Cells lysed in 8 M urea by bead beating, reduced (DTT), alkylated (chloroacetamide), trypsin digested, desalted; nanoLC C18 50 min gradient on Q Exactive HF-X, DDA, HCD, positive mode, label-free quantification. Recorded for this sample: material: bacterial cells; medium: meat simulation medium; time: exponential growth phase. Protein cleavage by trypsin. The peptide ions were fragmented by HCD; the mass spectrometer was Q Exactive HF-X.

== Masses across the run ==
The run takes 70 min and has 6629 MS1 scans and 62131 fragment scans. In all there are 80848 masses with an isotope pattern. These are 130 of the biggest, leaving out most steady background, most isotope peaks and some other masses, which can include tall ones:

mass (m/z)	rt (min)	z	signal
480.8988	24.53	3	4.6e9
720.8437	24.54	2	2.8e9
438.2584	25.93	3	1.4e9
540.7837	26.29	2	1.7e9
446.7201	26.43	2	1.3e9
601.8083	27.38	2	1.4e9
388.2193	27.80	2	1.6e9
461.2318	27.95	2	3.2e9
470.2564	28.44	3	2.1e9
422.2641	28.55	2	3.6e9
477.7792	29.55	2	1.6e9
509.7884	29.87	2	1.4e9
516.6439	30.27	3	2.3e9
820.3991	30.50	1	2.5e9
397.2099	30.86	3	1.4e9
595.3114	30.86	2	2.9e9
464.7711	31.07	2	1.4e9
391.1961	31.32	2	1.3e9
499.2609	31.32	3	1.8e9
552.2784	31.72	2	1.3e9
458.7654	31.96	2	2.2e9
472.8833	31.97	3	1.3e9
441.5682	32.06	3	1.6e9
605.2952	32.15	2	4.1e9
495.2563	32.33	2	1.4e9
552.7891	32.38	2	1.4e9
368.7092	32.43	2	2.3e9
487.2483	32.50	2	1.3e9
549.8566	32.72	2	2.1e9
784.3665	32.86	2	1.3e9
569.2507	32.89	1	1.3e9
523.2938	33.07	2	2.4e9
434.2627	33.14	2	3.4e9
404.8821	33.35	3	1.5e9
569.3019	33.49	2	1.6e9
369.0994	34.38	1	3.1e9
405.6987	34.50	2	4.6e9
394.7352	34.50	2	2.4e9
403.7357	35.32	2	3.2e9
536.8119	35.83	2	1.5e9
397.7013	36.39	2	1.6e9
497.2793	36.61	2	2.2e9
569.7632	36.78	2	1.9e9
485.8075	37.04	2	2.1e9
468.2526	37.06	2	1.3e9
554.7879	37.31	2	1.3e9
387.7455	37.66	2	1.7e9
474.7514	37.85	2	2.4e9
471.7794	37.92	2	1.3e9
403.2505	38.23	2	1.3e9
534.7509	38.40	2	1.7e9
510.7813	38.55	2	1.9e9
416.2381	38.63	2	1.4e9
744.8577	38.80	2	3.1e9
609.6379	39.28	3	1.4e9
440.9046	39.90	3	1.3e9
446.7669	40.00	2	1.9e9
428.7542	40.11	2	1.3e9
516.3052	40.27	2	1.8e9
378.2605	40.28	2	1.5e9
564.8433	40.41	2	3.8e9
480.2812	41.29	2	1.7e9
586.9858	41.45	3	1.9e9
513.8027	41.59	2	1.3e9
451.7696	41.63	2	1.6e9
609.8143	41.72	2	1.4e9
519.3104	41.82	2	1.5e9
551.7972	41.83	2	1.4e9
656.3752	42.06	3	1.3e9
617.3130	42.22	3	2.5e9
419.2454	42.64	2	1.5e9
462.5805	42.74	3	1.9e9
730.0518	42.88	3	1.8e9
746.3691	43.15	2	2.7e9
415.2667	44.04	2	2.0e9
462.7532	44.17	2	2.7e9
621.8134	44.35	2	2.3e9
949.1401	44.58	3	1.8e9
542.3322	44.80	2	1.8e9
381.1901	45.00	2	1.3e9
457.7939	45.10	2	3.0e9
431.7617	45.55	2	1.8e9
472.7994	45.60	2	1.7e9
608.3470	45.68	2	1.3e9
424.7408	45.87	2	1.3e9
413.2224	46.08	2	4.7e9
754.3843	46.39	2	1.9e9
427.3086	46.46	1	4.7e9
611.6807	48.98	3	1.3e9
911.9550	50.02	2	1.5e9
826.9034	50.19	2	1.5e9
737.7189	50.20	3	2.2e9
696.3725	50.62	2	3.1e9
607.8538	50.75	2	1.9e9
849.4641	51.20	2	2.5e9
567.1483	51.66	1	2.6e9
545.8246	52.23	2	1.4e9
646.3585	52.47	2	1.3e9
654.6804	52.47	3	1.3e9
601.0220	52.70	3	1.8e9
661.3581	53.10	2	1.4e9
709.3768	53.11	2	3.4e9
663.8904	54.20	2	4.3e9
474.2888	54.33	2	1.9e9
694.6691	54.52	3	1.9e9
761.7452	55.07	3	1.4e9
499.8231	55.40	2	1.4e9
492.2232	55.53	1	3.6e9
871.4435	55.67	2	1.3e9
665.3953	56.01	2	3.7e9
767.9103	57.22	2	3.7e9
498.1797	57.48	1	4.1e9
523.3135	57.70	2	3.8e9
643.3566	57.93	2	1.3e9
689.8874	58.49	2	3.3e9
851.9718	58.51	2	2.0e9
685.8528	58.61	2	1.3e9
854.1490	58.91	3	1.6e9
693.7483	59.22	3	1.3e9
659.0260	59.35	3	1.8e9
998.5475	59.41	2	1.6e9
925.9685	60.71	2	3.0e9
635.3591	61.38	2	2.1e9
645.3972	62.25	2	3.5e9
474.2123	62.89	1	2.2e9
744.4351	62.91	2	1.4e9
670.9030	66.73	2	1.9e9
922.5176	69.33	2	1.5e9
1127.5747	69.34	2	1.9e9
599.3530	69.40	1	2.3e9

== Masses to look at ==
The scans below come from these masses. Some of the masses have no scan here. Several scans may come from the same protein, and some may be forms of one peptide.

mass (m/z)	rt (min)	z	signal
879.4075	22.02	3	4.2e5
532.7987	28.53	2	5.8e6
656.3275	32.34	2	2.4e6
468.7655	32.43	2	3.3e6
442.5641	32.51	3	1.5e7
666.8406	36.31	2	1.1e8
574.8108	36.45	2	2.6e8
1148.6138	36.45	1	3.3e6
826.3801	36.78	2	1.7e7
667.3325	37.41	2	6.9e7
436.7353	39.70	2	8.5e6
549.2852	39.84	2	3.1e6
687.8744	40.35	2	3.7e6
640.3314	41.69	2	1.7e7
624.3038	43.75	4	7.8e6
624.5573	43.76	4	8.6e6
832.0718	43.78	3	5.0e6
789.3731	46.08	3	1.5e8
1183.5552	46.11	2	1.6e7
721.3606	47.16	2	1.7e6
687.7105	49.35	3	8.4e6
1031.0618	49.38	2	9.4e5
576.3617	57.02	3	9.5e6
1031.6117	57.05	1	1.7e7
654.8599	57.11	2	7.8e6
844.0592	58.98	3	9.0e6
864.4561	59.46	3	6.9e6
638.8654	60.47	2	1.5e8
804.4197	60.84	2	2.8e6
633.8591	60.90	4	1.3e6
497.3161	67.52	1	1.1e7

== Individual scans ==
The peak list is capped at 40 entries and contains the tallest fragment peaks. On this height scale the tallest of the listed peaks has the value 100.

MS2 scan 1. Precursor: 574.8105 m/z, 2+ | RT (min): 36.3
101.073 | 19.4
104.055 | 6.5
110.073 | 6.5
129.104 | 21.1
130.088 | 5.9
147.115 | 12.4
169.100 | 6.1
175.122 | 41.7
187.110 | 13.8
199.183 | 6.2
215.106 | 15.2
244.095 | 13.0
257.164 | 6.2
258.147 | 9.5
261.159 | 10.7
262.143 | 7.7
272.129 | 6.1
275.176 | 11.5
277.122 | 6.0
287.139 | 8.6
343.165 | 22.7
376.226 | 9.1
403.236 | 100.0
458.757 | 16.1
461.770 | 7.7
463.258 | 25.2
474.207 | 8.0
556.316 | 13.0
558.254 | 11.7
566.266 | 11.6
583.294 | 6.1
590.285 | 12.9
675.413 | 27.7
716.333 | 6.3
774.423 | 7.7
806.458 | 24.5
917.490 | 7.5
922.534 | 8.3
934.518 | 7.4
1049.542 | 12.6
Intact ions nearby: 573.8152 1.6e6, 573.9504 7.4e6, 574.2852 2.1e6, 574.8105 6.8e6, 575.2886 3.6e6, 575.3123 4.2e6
Best hit: VDQMVLSTQK (0.99)
Protein: Uncharacterized protein (BN424_mp0033, A0A1Z5AWX6)
Fragment matches: y6 675.41, y4 463.26, y7 806.46, b3 343.17, y1-H2O 129.10, imm Q 101.07, y8-H2O²⁺ 458.76, b2 215.11, a2 187.11, internal DQ 244.10, y9 1049.54, y1 147.12, y2 275.18, y2-NH3 258.15, y3 376.23, b4 474.21, y8-NH3 917.49, y8 934.52, imm M 104.06, y2-H2O 257.16, y1-NH3 130.09

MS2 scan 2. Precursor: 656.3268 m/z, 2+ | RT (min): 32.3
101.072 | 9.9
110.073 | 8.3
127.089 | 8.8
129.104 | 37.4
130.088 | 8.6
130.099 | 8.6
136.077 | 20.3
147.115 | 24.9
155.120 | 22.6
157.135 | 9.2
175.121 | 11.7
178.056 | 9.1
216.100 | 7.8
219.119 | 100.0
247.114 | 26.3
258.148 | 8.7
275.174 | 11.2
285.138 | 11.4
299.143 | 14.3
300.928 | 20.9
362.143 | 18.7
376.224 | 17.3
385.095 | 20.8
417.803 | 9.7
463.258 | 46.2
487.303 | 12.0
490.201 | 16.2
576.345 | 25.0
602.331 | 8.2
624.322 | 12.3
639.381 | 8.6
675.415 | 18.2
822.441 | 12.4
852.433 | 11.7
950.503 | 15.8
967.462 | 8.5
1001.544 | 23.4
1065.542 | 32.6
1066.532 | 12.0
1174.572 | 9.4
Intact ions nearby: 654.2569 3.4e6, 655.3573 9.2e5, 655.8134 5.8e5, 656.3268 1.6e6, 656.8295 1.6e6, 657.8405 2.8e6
Compared with scan 1, this peptide measures about 163.03 Da heavier. The peaks in common include scan 1's y1, y2, y3, y4 and y6.
Best hit: M[Oxidation]VDQM[Oxidation]VLSTQK (0.99)
Protein: Uncharacterized protein (BN424_mp0033, A0A1Z5AWX6)
Fragment matches: a2 219.12, y4 463.26, y1-H2O 129.10, y9 1065.54, b2 247.11, y5 576.35, y1 147.12, y9-CH4SO 1001.54, b3 362.14, y6 675.42, y3 376.22, b4 490.20, y8 950.50, y7 822.44, y2 275.17, imm Q 101.07, y2-NH3 258.15, y1-NH3 130.09

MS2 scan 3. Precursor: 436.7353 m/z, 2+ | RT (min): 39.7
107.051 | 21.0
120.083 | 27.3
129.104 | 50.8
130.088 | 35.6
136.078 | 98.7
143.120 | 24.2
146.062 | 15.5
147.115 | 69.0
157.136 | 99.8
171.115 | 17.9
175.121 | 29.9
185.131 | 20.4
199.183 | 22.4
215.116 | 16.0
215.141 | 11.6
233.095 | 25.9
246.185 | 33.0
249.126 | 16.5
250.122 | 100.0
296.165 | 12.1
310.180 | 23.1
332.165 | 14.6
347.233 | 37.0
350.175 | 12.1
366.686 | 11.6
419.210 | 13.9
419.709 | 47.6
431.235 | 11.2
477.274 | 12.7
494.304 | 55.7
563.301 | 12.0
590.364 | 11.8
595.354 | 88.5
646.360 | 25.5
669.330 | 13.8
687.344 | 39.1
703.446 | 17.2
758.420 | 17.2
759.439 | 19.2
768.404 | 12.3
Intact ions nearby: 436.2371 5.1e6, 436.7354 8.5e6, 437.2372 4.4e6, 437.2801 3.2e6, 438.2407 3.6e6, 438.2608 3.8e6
Best hit: NYTFTVK (0.99)
Protein: Hemolysin family protein (RAK27_15565, A0AAW9JWR3)
Fragment matches: a2 250.12, imm Y 136.08, y5 595.35, y1 147.12, y4 494.30, y1-H2O 129.10, y3 347.23, y1-NH3 130.09, y2 246.19, imm F 120.08, y6 758.42, internal TF 249.13, internal TFT-H2O 332.17, y4-NH3 477.27, internal TFT 350.18

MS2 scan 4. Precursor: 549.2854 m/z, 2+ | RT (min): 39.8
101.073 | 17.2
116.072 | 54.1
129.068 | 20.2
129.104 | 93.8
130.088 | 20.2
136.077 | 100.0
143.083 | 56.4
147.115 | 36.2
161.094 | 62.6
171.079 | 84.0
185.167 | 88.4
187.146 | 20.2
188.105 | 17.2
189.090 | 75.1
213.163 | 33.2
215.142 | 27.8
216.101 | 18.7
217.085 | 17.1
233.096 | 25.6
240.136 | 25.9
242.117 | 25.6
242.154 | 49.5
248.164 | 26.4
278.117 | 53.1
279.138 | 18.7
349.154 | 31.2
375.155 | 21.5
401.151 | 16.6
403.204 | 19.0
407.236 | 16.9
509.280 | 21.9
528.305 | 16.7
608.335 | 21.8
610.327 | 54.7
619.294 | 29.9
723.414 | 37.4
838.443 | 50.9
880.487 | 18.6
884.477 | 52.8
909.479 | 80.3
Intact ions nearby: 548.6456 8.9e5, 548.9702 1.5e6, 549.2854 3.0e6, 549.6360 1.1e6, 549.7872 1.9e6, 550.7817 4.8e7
Best hit: STADITNFTK (0.99)
Protein: RNA polymerase recycling motor HelD (helD, A0AAW9JSN7)
Fragment matches: y1-H2O 129.10, b2-H2O 171.08, y8 909.48, b2 189.09, a2 161.09, y5 610.33, y7 838.44, y6 723.41, y1 147.12, y2 248.16, b3-H2O 242.12, y4 509.28, b4 375.16, y1-NH3 130.09

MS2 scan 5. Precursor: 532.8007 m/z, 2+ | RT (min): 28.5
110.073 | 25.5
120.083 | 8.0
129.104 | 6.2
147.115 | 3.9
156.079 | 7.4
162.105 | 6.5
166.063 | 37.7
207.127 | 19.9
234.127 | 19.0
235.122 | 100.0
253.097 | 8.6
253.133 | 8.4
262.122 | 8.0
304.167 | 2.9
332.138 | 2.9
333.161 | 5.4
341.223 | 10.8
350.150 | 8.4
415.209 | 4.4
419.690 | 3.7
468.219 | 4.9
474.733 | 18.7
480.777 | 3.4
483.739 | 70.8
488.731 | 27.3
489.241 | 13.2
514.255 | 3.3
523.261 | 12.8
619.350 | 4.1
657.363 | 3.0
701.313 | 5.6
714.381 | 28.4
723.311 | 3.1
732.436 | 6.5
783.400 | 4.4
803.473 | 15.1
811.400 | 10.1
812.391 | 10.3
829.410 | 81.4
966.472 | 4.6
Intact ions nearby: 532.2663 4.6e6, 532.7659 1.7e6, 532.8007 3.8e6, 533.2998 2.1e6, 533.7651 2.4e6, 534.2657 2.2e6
Best hit: NFAINKTEK (0.90)
Protein: Hemolysin family protein (RAK27_15565, A0AAW9JWR3)
Fragment matches: a2 234.13, y7 803.47, b2 262.12, imm F 120.08, y6 732.44, y1-H2O 129.10, b3 333.16, y5 619.35, y1 147.12

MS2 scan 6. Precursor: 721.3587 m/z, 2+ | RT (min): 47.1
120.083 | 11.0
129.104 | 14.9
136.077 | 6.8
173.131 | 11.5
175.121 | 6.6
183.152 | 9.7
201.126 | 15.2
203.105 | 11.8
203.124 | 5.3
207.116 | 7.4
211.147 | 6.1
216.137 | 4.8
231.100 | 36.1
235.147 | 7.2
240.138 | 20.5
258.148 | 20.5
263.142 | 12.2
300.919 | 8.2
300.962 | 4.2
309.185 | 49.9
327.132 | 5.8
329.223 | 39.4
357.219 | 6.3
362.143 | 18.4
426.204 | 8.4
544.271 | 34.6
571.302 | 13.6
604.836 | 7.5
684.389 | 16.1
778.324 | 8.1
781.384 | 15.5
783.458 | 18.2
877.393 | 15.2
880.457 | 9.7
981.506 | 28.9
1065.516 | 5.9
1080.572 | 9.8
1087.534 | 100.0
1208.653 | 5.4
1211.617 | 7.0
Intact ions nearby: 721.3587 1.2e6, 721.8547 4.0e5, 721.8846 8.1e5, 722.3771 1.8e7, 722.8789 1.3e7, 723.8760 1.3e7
Best hit: TEMVTVSTDMSLK (0.90)
Protein: Hemolysin family protein (RAK27_15565, A0AAW9JWR3)
Fragment matches: y3-H2O 329.22, b2 231.10, y9 981.51, b3 362.14, y7 781.38, y1-H2O 129.10, a2 203.11, y10 1080.57, y8 880.46, y11 1211.62

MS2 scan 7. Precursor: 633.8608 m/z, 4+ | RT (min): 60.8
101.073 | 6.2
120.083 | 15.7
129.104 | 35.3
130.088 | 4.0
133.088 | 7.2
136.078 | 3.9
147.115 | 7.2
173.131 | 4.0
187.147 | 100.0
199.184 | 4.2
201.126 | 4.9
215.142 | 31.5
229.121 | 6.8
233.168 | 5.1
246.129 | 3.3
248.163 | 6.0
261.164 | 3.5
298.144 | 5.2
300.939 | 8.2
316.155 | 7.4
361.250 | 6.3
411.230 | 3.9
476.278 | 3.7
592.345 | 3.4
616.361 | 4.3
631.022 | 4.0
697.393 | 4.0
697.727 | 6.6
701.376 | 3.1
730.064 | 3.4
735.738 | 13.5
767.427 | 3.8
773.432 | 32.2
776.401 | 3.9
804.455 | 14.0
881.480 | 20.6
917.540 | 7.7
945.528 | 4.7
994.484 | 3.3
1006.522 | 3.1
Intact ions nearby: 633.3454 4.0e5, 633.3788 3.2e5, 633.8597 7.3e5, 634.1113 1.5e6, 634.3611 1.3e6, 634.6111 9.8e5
Best hit: TLLDSIKPLFDEDKISQIDLTK (0.99)
Protein: RNA polymerase recycling motor HelD (helD, A0AAW9JSN7)
Fragment matches: a2 187.15, y1-H2O 129.10, y20³⁺ 773.43, b2 215.14, y15²⁺ 881.48, imm F 120.08, y7 804.46, y19³⁺ 735.74, y8 917.54, internal LDS 316.16, y1 147.12, internal LD 229.12, y18³⁺ 13C 697.73, y3 361.25, imm Q 101.07, y2 248.16, internal LDS-H2O 298.14, internal LF-CO 233.17, internal SI 201.13, y16²⁺ 945.53, internal SI-CO 173.13, y1-NH3 130.09, y18³⁺ 697.39, y13²⁺ 776.40, y4 476.28, internal LF 261.16

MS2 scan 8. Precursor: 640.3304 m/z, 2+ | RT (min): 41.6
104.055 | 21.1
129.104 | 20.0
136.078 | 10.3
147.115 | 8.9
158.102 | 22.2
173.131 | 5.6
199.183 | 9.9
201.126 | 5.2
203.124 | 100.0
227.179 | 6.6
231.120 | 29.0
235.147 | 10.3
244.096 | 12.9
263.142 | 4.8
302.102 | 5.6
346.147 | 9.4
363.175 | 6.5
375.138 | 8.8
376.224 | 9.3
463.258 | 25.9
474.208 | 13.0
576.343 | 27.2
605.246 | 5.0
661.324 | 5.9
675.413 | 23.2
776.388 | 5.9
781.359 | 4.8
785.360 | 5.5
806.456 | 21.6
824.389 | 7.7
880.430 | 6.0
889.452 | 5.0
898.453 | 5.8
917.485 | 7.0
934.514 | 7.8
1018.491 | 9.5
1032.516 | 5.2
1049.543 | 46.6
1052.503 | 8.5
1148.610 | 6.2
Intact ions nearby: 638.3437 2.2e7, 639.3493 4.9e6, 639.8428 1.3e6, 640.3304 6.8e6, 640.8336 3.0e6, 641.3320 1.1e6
Compared with scan 2, the neutral mass is about 31.99 Da lighter. The peaks in common include that scan's y1, y3, y4, y5 and y6.
Best hit: MVDQMVLSTQK (0.99)
Protein: Uncharacterized protein (BN424_mp0033, A0A1Z5AWX6)
Fragment matches: a2 203.12, y9 1049.54, b2 231.12, y5 576.34, y4 463.26, y6 675.41, y7 806.46, imm M 104.06, y1-H2O 129.10, b4 474.21, internal DQ 244.10, b3 346.15, y3 376.22, y1 147.12, internal DQM 375.14, y8 934.51, y8-NH3 917.49, y10 1148.61, internal LS-CO 173.13, y9-NH3 1032.52, internal LS 201.13, b5 605.25

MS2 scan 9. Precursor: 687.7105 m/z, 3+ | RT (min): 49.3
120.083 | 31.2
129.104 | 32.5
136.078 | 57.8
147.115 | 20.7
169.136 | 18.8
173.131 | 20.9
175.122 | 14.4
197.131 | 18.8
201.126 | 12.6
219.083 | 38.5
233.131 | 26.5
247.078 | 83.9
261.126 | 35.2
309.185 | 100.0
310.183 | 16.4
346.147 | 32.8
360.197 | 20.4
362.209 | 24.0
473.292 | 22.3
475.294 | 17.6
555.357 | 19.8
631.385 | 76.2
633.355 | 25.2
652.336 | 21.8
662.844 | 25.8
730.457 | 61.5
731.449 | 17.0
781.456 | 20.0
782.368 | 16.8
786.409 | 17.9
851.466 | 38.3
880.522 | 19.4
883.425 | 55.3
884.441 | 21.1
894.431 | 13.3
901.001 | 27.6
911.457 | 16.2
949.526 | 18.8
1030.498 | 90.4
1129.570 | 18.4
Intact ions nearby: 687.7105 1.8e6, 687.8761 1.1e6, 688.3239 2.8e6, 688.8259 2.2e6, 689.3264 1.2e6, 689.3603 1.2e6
Best hit: YPVIQDGDKDSIVGVINTK (0.90)
Protein: Hemolysin family protein (RAK27_15565, A0AAW9JWR3)
Fragment matches: y6 631.39, y7 730.46, imm Y 136.08, y16²⁺ 851.47, b2 261.13, y1-H2O 129.10, y17²⁺ 901.00, a2 233.13, y18³⁺ 633.36, y3 362.21, y1 147.12, b3 360.20, y18²⁺ 949.53, y15-NH3²⁺ 786.41, y4 475.29
Looks chimeric with: DMVFTEEYSVR (2+), giving y1 175.12, b2 247.08, b3 346.15, y7 883.43, y8 1030.50, y9 1129.57

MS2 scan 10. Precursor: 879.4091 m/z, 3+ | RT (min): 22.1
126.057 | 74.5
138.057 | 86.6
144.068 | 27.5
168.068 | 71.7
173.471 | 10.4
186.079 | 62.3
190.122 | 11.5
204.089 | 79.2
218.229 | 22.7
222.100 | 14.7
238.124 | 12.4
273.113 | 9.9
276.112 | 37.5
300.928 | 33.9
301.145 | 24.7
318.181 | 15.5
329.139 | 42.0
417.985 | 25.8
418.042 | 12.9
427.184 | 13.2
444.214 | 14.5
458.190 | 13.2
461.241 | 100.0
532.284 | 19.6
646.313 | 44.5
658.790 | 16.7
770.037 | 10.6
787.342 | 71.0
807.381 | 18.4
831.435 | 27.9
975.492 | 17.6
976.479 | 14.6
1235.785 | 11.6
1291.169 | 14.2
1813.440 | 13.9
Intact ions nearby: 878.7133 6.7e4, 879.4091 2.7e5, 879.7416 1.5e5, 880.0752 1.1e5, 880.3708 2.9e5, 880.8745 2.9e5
Best hit: no reliable match

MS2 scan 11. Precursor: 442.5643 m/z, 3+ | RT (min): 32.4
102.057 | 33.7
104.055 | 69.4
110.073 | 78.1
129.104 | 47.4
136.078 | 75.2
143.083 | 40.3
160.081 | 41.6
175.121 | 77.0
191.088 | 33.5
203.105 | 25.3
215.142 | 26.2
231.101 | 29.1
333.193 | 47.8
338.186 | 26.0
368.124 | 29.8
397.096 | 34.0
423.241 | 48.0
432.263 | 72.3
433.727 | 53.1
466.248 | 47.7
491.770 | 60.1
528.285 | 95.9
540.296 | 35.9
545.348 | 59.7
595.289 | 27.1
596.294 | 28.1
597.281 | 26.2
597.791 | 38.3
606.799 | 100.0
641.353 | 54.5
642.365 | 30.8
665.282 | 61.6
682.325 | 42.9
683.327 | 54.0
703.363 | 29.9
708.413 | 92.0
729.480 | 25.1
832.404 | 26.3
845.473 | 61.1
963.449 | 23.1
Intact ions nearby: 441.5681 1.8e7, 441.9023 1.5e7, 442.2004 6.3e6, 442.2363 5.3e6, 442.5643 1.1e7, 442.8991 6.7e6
Best hit: IDDHHYLVSAR (0.85); or IDDHHYIVSAR (0.10)
Mass alone cannot separate the I and L versions.
Protein: Hemolysin family protein (RAK27_15565, A0AAW9JWR3)
Fragment matches (top candidate): y10²⁺ 606.80, y6 708.41, imm H 110.07, y1 175.12, imm Y 136.08, y4 432.26, y7 845.47, y8²⁺ 491.77, y5 545.35, y7²⁺ 423.24, y3 333.19, y10-H2O²⁺ 597.79, internal DDH 368.12
Looks chimeric with: LREEISEQYR (3+), giving y2 338.19, y3 466.25, b4 528.29, y4 595.29, y5 682.33

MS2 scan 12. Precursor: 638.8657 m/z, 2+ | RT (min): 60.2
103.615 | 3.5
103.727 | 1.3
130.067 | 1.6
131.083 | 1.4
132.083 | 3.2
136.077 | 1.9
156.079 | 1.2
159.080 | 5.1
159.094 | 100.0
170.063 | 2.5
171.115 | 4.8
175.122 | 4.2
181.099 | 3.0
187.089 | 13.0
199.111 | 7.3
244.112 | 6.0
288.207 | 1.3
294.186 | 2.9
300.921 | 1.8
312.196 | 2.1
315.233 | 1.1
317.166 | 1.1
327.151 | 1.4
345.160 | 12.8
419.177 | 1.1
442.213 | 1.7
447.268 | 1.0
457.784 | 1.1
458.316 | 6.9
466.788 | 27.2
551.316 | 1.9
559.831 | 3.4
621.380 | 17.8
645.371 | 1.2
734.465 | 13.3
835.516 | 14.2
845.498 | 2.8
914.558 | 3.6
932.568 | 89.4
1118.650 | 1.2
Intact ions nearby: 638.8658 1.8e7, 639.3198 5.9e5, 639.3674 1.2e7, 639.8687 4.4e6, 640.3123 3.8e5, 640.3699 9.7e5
Best hit: TGWPTIYGLIR (0.99)
Protein: Uncharacterized protein (BN424_mp0033, A0A1Z5AWX6)
Fragment matches: imm W 159.09, y8 932.57, y8²⁺ 466.79, y5 621.38, y7 835.52, y6 734.47, b3 345.16, internal PT 199.11, y4 458.32, internal GW 244.11, b2 159.08, internal GL 171.12, y1 175.12, y8-H2O 914.56, y9²⁺ 559.83, internal PT-H2O 181.10, internal PTI-H2O 294.19, internal PTI 312.20, imm Y 136.08, y9-NH3²⁺ 551.32, b4 442.21, b3-H2O 327.15, a2 131.08, y2 288.21, y9 1118.65, internal PTIYGL 645.37, y8-H2O²⁺ 457.78, a3 317.17, internal IYGL 447.27

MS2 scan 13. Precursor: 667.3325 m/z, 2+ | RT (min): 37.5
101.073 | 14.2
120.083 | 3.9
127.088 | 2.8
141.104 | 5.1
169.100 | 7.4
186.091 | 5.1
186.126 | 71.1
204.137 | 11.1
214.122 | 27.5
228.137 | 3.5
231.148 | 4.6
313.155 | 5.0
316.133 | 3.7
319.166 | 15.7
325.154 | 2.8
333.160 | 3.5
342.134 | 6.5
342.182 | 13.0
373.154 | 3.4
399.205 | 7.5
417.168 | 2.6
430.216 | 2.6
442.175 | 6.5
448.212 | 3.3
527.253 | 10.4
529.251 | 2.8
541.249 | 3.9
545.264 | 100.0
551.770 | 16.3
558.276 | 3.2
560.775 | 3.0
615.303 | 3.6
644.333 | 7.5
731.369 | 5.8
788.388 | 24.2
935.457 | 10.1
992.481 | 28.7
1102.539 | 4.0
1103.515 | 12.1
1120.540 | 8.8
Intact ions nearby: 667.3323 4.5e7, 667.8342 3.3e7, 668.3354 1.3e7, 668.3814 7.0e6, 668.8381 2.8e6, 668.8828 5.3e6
Best hit: NVQGFGSVPEN[Deamidated]GK (0.99)
Protein: Uncharacterized protein (BN424_mp0033, A0A1Z5AWX6)
Fragment matches: y5 545.26, a2 186.13, y10 992.48, b2 214.12, y8 788.39, y11-H2O²⁺ 551.77, y3 319.17, imm Q 101.07, b3 342.18, y11-NH3 1103.52, y2 204.14, y5-H2O 527.25, y9 935.46, y11 1120.54, b4 399.21, y6 644.33, internal PEN[Deamidated] 342.13, y7 731.37, internal QG 186.09, y11-H2O 1102.54, imm F 120.08, internal QGF 333.16, internal VQ 228.14, y4 448.21, y11²⁺ 560.78, b3-NH3 325.15, b5-NH3 529.25

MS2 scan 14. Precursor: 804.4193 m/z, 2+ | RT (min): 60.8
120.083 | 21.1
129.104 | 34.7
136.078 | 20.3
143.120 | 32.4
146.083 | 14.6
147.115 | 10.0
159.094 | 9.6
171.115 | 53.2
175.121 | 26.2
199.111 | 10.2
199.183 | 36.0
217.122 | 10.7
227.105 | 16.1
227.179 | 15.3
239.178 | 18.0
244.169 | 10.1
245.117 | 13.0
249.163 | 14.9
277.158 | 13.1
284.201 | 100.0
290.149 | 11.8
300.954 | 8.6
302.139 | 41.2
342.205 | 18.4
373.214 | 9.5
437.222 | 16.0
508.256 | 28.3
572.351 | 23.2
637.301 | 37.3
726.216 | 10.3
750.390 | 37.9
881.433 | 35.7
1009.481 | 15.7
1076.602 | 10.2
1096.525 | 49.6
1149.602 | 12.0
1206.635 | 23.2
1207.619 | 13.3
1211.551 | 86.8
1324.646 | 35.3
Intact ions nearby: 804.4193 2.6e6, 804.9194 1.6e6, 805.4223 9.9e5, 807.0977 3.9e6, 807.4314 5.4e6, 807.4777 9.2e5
Best hit: GILLDSQMIEAFDR (0.99)
Protein: RNA polymerase recycling motor HelD (helD, A0AAW9JSN7)
Fragment matches: b3 284.20, y10 1211.55, b2 171.12, y9 1096.53, y6 750.39, y5 637.30, internal IL-CO 199.18, y7 881.43, y11 1324.65, a2 143.12, y4 508.26, y1 175.12, imm F 120.08, internal LLD 342.21, y3 437.22, y8 1009.48, internal IL 227.18, y2 290.15

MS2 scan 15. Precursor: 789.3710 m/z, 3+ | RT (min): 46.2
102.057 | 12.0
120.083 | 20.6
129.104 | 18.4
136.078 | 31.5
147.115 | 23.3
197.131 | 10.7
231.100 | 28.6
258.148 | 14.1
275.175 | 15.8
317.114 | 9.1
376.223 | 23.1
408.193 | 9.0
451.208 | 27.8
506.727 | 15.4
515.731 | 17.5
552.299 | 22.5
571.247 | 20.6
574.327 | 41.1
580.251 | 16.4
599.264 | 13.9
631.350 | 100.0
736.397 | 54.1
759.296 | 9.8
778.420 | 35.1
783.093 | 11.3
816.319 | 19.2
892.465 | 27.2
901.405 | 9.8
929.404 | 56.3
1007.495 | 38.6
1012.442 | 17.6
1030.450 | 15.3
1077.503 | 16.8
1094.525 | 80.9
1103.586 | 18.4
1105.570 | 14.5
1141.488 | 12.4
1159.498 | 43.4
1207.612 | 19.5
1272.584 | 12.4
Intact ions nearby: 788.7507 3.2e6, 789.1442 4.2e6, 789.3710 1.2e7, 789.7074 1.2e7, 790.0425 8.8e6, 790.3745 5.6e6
Best hit: GFQHEC[Carbamidomethyl]GITELSDNFGPTTQK (0.99)
Protein: Uncharacterized protein (BN424_mp0033, A0A1Z5AWX6)
Fragment matches: y6 631.35, y10 1094.53, b8 929.40, b10 1159.50, y5 574.33, y9 1007.50, y7 778.42, internal TE 231.10, y8 892.47, y1 147.12, y3 376.22, b10-H2O²⁺ 571.25, imm F 120.08, y11 1207.61, b7 816.32, y1-H2O 129.10, b9-H2O 1012.44, b9²⁺ 515.73, y10-NH3 1077.50, b10²⁺ 580.25, y2 275.18, b9-H2O²⁺ 506.73, b9 1030.45, y2-NH3 258.15, b5 599.26, b10-H2O 1141.49, b11 1272.58, imm E 102.06, a8 901.41, b6 759.30, internal SDN 317.11

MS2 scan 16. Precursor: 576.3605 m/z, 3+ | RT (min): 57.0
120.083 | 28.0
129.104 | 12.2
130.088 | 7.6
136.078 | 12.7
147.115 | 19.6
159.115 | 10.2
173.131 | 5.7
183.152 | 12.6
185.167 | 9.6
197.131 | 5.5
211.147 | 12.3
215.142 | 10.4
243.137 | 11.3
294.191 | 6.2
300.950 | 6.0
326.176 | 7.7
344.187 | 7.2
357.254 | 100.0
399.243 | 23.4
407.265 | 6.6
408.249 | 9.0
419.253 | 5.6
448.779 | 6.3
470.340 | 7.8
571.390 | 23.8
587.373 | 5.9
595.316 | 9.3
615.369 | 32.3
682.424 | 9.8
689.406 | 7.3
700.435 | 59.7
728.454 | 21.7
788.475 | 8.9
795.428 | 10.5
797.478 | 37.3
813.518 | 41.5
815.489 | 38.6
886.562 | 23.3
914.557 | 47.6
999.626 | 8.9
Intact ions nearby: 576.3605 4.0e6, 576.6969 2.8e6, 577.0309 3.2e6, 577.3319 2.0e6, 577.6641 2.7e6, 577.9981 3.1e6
Best hit: YVRPVISVIETIPIK (0.99)
Protein: Hemolysin family protein (RAK27_15565, A0AAW9JWR3)
Fragment matches: y3 357.25, y6 700.44, b8 914.56, y7 813.52, b7 815.49, b7-H2O 797.48, b5 615.37, y5 571.39, b7-H2O²⁺ 399.24, a8 886.56, b6 728.45, y1 147.12, imm Y 136.08, internal IP-CO 183.15, internal IP 211.15, y1-H2O 129.10, internal IE 243.14, internal TI 215.14, y6-H2O 682.42, b7²⁺ 408.25, y9 999.63, y4 470.34, internal IET-H2O 326.18, y1-NH3 130.09, internal IET 344.19, y7²⁺ 407.27, b8-H2O²⁺ 448.78, a5 587.37, internal PV 197.13

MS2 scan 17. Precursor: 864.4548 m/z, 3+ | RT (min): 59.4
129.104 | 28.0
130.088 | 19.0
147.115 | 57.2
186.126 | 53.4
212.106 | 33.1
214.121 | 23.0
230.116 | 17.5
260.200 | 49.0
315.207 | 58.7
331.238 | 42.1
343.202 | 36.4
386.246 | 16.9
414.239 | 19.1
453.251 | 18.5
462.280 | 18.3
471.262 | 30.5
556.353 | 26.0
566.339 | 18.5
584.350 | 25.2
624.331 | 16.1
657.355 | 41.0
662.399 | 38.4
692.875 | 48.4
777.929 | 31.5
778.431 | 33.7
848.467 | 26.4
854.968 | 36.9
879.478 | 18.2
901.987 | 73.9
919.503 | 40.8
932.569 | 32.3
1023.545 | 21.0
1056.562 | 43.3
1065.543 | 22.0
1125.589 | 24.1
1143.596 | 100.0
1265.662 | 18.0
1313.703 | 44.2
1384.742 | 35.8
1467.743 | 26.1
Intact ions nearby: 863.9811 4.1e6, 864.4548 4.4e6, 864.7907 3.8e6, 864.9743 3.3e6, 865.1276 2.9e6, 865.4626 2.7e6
Best hit: NVQGFGSVPEN[Deamidated]GKTGWPTIYGLIR (0.50)
Protein: Uncharacterized protein (BN424_mp0033, A0A1Z5AWX6), if the peptide is right
Fragment matches: y16²⁺ 901.99, a2 186.13, y8 932.57, y21²⁺ 1125.59, b2 214.12, y19²⁺ 1023.55

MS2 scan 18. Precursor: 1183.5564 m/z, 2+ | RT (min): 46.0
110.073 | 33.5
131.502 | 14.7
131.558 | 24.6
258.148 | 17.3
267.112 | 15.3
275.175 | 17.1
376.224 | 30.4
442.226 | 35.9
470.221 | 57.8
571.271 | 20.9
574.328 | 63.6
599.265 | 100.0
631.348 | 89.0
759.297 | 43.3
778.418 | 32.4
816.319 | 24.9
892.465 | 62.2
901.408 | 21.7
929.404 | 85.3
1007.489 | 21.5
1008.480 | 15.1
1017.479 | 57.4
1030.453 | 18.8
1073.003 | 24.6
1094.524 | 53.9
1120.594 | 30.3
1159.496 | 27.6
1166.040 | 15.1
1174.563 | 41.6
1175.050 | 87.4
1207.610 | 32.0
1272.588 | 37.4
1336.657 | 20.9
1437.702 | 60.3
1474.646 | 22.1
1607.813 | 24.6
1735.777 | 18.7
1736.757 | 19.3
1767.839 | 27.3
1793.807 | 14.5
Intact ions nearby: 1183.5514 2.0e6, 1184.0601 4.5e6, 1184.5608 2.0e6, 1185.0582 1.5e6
The same neutral mass as scan 15, at another charge and at about the same time. Recurring here: that scan's y3, y5, y6, y7, y8, y9, y10 and y11.
Best hit: GFQHEC[Carbamidomethyl]GITELSDNFGPTTQK (0.99)
Protein: Uncharacterized protein (BN424_mp0033, A0A1Z5AWX6)
Fragment matches: b5 599.27, y6 631.35, p-NH3²⁺ 1175.05, b8 929.40, y5 574.33, y8 892.47, y13 1437.70, b4 470.22, y18²⁺ 1017.48, y10 1094.52, b6 759.30, b11 1272.59, a4 442.23, imm H 110.07, y7 778.42, y11 1207.61, y3 376.22, b10 1159.50, y16 1767.84, b7 816.32, y19-NH3²⁺ 1073.00, y15 1607.81, b13 1474.65, a8 901.41, y9 1007.49, a5 571.27, y12 1336.66, b9 1030.45, y2-NH3 258.15, y2 275.18, internal HE 267.11, y18-H2O²⁺ 1008.48

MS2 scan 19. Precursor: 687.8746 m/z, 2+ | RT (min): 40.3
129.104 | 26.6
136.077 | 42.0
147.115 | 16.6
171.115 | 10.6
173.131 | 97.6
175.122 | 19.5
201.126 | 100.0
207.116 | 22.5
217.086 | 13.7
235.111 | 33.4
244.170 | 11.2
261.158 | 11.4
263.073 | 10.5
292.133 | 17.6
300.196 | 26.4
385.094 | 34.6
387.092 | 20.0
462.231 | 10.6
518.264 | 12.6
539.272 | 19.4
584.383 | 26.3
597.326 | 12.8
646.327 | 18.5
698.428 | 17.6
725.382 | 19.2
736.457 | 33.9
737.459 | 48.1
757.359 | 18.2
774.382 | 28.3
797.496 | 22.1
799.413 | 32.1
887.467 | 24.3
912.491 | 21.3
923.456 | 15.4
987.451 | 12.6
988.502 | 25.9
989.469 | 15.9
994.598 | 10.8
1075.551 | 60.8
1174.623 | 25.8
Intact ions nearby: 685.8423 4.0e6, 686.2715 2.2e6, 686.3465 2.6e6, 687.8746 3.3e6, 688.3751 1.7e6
Best hit: SIVSTIQQEQNK (0.99)
Protein: RNA polymerase recycling motor HelD (helD, A0AAW9JSN7)
Fragment matches: b2 201.13, a2 173.13, y9 1075.55, y6 774.38, y1-H2O 129.10, b3 300.20, y10 1174.62, y7 887.47, y5 646.33, y6-NH3 757.36, y1 147.12, y4 518.26, y2 261.16

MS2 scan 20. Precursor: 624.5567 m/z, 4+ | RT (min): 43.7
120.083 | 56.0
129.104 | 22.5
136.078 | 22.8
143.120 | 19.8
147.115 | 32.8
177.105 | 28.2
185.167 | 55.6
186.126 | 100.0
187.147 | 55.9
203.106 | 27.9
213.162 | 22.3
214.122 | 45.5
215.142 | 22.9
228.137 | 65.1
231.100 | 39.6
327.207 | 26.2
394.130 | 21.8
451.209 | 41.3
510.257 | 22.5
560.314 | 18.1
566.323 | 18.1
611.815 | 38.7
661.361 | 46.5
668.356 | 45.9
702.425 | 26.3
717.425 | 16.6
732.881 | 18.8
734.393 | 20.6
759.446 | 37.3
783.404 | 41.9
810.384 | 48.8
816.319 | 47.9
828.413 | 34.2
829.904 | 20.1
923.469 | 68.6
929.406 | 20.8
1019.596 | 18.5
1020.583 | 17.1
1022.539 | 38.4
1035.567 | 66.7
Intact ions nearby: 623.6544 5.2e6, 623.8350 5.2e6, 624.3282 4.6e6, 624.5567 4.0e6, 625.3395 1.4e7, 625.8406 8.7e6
Best hit: GFQHEC[Carbamidomethyl]GITELSDNFGPTTQKK with an M+1 precursor (0.90)
Protein: Uncharacterized protein (BN424_mp0033, A0A1Z5AWX6)
Fragment matches: imm F 120.08, b7 816.32, y12²⁺ 668.36, y14²⁺ 783.40, y11²⁺ 611.82, y7 759.45, y1 147.12, a2 177.11, y6 702.43, y1-H2O 129.10, b8 929.41, y13²⁺ 732.88

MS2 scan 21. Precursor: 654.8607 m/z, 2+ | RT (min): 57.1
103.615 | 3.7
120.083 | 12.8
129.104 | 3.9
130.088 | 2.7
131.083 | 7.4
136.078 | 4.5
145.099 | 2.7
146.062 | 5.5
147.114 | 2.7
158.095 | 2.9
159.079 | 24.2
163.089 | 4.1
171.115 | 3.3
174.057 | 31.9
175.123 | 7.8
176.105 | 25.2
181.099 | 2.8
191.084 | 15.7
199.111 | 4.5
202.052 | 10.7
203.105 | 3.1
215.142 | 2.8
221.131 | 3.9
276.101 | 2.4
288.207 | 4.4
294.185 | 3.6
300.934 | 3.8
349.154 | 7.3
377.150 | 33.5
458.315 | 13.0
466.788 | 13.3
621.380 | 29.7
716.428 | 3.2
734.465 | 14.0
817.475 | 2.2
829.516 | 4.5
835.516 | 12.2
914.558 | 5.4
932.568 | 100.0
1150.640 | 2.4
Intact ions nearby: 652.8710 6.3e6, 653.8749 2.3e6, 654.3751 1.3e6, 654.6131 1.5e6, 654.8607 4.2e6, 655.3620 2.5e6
Compared with scan 12, this peptide measures about 31.99 Da heavier. Recurring here: that scan's y1, y2, y4, y5, y6, y7, y8 and y8²⁺. Moved by the same mass: scan 12's b3 to 377.15, y9 to 1150.64.
Best hit: TGW[Dioxidation]PTIYGLIR (0.90)
Protein: Uncharacterized protein (BN424_mp0033, A0A1Z5AWX6)
Fragment matches: y8 932.57, b3 377.15, y5 621.38, b2 159.08, y6 734.47, y8²⁺ 466.79, y4 458.32, y7 835.52, y1 175.12, a2 131.08, a3 349.15, y8-H2O 914.56, internal PT 199.11, imm Y 136.08, y2 288.21, internal GL 171.12, y1-NH3 158.10, internal PT-H2O 181.10, internal TI 215.14, y9 1150.64, internal GW[Dioxidation] 276.10

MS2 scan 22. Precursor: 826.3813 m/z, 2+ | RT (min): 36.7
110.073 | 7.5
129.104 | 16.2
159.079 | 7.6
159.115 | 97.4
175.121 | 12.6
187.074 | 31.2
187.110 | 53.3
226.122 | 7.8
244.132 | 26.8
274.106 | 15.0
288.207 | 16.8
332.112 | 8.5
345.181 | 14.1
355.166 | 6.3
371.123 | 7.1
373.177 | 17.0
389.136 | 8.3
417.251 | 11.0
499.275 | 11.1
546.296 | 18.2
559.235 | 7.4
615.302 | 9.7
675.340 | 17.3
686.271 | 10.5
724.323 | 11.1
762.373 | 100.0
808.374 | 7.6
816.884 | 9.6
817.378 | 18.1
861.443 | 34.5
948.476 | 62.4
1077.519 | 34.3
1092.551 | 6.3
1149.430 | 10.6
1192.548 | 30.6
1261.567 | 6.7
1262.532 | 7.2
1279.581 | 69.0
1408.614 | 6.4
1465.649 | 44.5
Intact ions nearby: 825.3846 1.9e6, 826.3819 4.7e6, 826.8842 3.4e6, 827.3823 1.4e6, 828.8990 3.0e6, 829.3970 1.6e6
Best hit: SVGESDESVSEEELR (0.99)
Protein: Hemolysin family protein (RAK27_15565, A0AAW9JWR3)
Fragment matches: y6 762.37, a2 159.12, y11 1279.58, y8 948.48, b2 187.11, y13 1465.65, y7 861.44, y9 1077.52, internal GE 187.07, y10 1192.55, b3 244.13, y4 546.30, p-H2O²⁺ 817.38, y5 675.34, b4 373.18, y2 288.21, internal GES 274.11, a4 345.18, y1 175.12, y13-H2O²⁺ 724.32, y3 417.25, b7-H2O 686.27, internal ESD 332.11, internal GESD 389.14, b3-H2O 226.12, internal GE-CO 159.08, y11-H2O 1261.57, y12 1408.61, b4-H2O 355.17

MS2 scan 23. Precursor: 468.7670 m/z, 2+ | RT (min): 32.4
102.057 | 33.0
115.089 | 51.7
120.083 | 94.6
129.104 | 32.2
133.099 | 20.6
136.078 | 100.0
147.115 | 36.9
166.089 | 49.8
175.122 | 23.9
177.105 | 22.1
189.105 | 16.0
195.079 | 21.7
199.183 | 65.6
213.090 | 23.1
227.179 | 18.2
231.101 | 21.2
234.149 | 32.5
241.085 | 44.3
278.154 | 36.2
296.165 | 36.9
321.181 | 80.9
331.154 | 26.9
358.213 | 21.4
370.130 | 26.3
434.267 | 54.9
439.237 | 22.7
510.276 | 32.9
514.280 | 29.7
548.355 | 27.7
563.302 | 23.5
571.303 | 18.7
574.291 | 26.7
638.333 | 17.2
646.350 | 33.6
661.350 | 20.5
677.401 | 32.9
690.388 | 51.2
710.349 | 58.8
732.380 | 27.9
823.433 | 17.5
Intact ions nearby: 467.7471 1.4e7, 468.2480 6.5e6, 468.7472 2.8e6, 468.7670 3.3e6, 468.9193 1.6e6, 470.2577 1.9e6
Best hit: IIM[Oxidation]SESLK (0.90)
Protein: Hemolysin family protein (RAK27_15565, A0AAW9JWR3)
Fragment matches: a2 199.18, y6 710.35, y1 147.12, y6-CH4SO 646.35, imm E 102.06, y1-H2O 129.10, b2 227.18, y7 823.43

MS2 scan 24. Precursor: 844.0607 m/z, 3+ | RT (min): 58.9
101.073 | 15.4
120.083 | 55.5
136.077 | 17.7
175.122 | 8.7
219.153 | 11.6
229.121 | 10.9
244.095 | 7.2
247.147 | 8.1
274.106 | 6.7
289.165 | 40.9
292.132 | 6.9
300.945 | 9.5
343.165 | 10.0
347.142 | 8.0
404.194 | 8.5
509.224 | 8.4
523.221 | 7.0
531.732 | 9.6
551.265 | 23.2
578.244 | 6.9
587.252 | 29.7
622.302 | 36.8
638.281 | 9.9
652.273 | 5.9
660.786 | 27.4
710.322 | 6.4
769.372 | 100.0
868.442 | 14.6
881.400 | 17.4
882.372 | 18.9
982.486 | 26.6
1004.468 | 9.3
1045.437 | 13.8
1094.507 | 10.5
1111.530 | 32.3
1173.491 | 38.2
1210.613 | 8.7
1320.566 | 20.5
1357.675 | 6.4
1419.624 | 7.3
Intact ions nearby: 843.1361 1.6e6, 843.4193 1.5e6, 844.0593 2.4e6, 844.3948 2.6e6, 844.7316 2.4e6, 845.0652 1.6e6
Best hit: SGEINHDEYQFVENVFAFDNR (0.99)
Protein: Hemolysin family protein (RAK27_15565, A0AAW9JWR3)
Fragment matches: y6 769.37, imm F 120.08, y2 289.17, b10 1173.49, y5 622.30, y9 1111.53, b10²⁺ 587.25, b11²⁺ 660.79, y8 982.49, y4 551.27, b11 1320.57, b8 882.37, imm Y 136.08, b15²⁺ 881.40, imm Q 101.07, y7 868.44, b9 1045.44, internal FV-CO 219.15, internal VE 229.12, y9-NH3 1094.51, internal VEN 343.17, y1 175.12, y3 404.19, internal FV 247.15, b12 1419.62, internal EN 244.10, b9²⁺ 523.22, b10-H2O²⁺ 578.24, internal YQ 292.13, b3 274.11, y11 1357.68, b12²⁺ 710.32, b11-NH3²⁺ 652.27

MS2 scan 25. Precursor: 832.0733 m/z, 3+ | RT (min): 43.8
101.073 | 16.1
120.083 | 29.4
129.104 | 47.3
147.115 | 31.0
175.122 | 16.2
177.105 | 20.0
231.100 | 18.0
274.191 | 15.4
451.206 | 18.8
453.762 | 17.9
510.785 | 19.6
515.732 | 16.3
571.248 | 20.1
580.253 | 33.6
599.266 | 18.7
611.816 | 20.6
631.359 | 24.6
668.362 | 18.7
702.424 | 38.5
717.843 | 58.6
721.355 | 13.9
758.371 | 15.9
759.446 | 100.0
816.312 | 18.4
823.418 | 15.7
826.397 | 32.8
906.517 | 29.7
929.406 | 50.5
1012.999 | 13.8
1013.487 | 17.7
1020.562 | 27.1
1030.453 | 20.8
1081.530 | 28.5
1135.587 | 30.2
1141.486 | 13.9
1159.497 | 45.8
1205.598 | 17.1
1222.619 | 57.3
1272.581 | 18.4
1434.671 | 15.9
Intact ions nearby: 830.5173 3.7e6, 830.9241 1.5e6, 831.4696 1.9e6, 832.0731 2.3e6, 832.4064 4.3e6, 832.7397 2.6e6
Relative to scan 18, the neutral mass is about 128.10 Da heavier. Shared peaks include that scan's b5, b8, b9, b10 and b11. Moved by the same mass: scan 18's y5 to 702.42 (y6 here), y6 to 759.45 (y7 here), y7 to 906.52 (y8 here), y8 to 1020.56 (y9 here), y9 to 1135.59 (y10 here).
Best hit: GFQHEC[Carbamidomethyl]GITELSDNFGPTTQKK (0.99)
Protein: Uncharacterized protein (BN424_mp0033, A0A1Z5AWX6)
Fragment matches: y7 759.45, y11 1222.62, b8 929.41, y1-H2O 129.10, b10 1159.50, y6 702.42, b10²⁺ 580.25, p-NH3³⁺ 826.40, y1 147.12, y10 1135.59, y8 906.52, imm F 120.08, y19²⁺ 1081.53, y9 1020.56, b9 1030.45, y11²⁺ 611.82, b10-H2O²⁺ 571.25, a2 177.11, y9²⁺ 510.79, y12²⁺ 668.36, b5 599.27, b11 1272.58, internal TE 231.10, y8²⁺ 453.76, y11-NH3 1205.60, b9²⁺ 515.73, imm Q 101.07, y19³⁺ 721.36, b10-H2O 1141.49, y18²⁺ 1013.00

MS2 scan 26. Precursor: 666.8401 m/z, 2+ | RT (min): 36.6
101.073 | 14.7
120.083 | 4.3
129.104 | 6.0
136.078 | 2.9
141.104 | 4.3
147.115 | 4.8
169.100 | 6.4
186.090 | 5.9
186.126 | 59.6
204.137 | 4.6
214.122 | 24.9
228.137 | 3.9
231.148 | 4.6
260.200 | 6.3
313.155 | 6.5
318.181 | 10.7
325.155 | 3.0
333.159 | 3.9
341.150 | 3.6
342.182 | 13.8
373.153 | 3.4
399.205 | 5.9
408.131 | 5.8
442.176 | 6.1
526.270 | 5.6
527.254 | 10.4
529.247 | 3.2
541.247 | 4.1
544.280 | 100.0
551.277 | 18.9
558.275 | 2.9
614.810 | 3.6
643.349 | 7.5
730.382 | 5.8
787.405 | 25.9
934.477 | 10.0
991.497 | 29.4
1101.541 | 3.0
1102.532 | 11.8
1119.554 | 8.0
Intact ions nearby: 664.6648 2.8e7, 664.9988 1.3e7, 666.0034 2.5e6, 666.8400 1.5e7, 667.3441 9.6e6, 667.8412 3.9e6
Compared with scan 13, the neutral mass is about 0.98 Da lighter. Shared peaks include scan 13's b2, b3, b4 and y2. Shifted by that mass: that scan's y3 to 318.18, y5 to 544.28, y6 to 643.35, y7 to 730.38, y8 to 787.41.
Best hit: NVQGFGSVPENGK (0.99)
Protein: Uncharacterized protein (BN424_mp0033, A0A1Z5AWX6)
Fragment matches: y5 544.28, a2 186.13, y10 991.50, y8 787.41, b2 214.12, y11-H2O²⁺ 551.28, imm Q 101.07, b3 342.18, y11-NH3 1102.53, y3 318.18, y5-NH3 527.25, y9 934.48, y11 1119.55, y6 643.35, y1-H2O 129.10, b4 399.21, internal QG 186.09, y7 730.38, y5-H2O 526.27, y1 147.12, y2 204.14, imm F 120.08, internal QGF 333.16, internal VQ 228.14, internal PEN 341.15, b5-NH3 529.25, y11-H2O 1101.54, b3-NH3 325.16

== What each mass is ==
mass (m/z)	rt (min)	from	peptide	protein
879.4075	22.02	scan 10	unknown	-
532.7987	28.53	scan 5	NFAINKTEK	Hemolysin family protein (A0AAW9JWR3)
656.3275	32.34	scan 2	M[Oxidation]VDQM[Oxidation]VLSTQK	Uncharacterized protein (A0A1Z5AWX6)
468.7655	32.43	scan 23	IIM[Oxidation]SESLK	Hemolysin family protein (A0AAW9JWR3)
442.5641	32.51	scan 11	IDDHHYLVSAR	Hemolysin family protein (A0AAW9JWR3)
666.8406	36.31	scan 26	NVQGFGSVPENGK	Uncharacterized protein (A0A1Z5AWX6)
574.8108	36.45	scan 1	VDQMVLSTQK	Uncharacterized protein (A0A1Z5AWX6)
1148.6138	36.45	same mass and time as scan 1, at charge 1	VDQMVLSTQK	Uncharacterized protein (A0A1Z5AWX6)
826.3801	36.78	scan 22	SVGESDESVSEEELR	Hemolysin family protein (A0AAW9JWR3)
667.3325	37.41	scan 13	NVQGFGSVPEN[Deamidated]GK	Uncharacterized protein (A0A1Z5AWX6)
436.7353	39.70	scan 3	NYTFTVK	Hemolysin family protein (A0AAW9JWR3)
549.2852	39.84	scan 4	STADITNFTK	helD
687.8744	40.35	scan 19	SIVSTIQQEQNK	helD
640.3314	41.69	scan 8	MVDQMVLSTQK	Uncharacterized protein (A0A1Z5AWX6)
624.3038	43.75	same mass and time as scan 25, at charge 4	GFQHEC[Carbamidomethyl]GITELSDNFGPTTQKK	Uncharacterized protein (A0A1Z5AWX6)
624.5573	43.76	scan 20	GFQHEC[Carbamidomethyl]GITELSDNFGPTTQKK with an M+1 precursor	Uncharacterized protein (A0A1Z5AWX6)
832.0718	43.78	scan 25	GFQHEC[Carbamidomethyl]GITELSDNFGPTTQKK	Uncharacterized protein (A0A1Z5AWX6)
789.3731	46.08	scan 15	GFQHEC[Carbamidomethyl]GITELSDNFGPTTQK	Uncharacterized protein (A0A1Z5AWX6)
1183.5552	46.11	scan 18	GFQHEC[Carbamidomethyl]GITELSDNFGPTTQK	Uncharacterized protein (A0A1Z5AWX6)
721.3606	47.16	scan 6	TEMVTVSTDMSLK	Hemolysin family protein (A0AAW9JWR3)
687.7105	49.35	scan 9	YPVIQDGDKDSIVGVINTK	Hemolysin family protein (A0AAW9JWR3)
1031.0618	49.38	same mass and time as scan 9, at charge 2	YPVIQDGDKDSIVGVINTK	Hemolysin family protein (A0AAW9JWR3)
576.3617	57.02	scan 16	YVRPVISVIETIPIK	Hemolysin family protein (A0AAW9JWR3)
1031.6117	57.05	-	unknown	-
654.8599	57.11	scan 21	TGW[Dioxidation]PTIYGLIR	Uncharacterized protein (A0A1Z5AWX6)
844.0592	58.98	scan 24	SGEINHDEYQFVENVFAFDNR	Hemolysin family protein (A0AAW9JWR3)
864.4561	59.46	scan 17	NVQGFGSVPEN[Deamidated]GKTGWPTIYGLIR (uncertain)	Uncharacterized protein (A0A1Z5AWX6), if the peptide is right
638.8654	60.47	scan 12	TGWPTIYGLIR	Uncharacterized protein (A0A1Z5AWX6)
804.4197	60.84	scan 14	GILLDSQMIEAFDR	helD
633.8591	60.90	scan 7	TLLDSIKPLFDEDKISQIDLTK	helD
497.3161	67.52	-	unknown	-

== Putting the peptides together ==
- Scans 1, 2, 8, 12, 13, 15, 18, 20, 21, 25 and 26: 6 peptides of Uncharacterized protein (BN424_mp0033, A0A1Z5AWX6). These scans cover residues 1-11 and 19-64 of its 71 residues. Scan 17 may belong here too.
- Scans 3, 5, 6, 9, 11, 16, 22, 23 and 24: 9 peptides of Hemolysin family protein (RAK27_15565, A0AAW9JWR3). These scans cover residues 126-134, 172-215, 225-237, 251-269, 292-306, 361-371 and 414-420 of its 452 residues.
- Scans 4, 7, 14 and 19: 4 peptides of RNA polymerase recycling motor HelD (helD, A0AAW9JSN7). These scans cover residues 206-217, 575-596 and 600-623 of its 763 residues.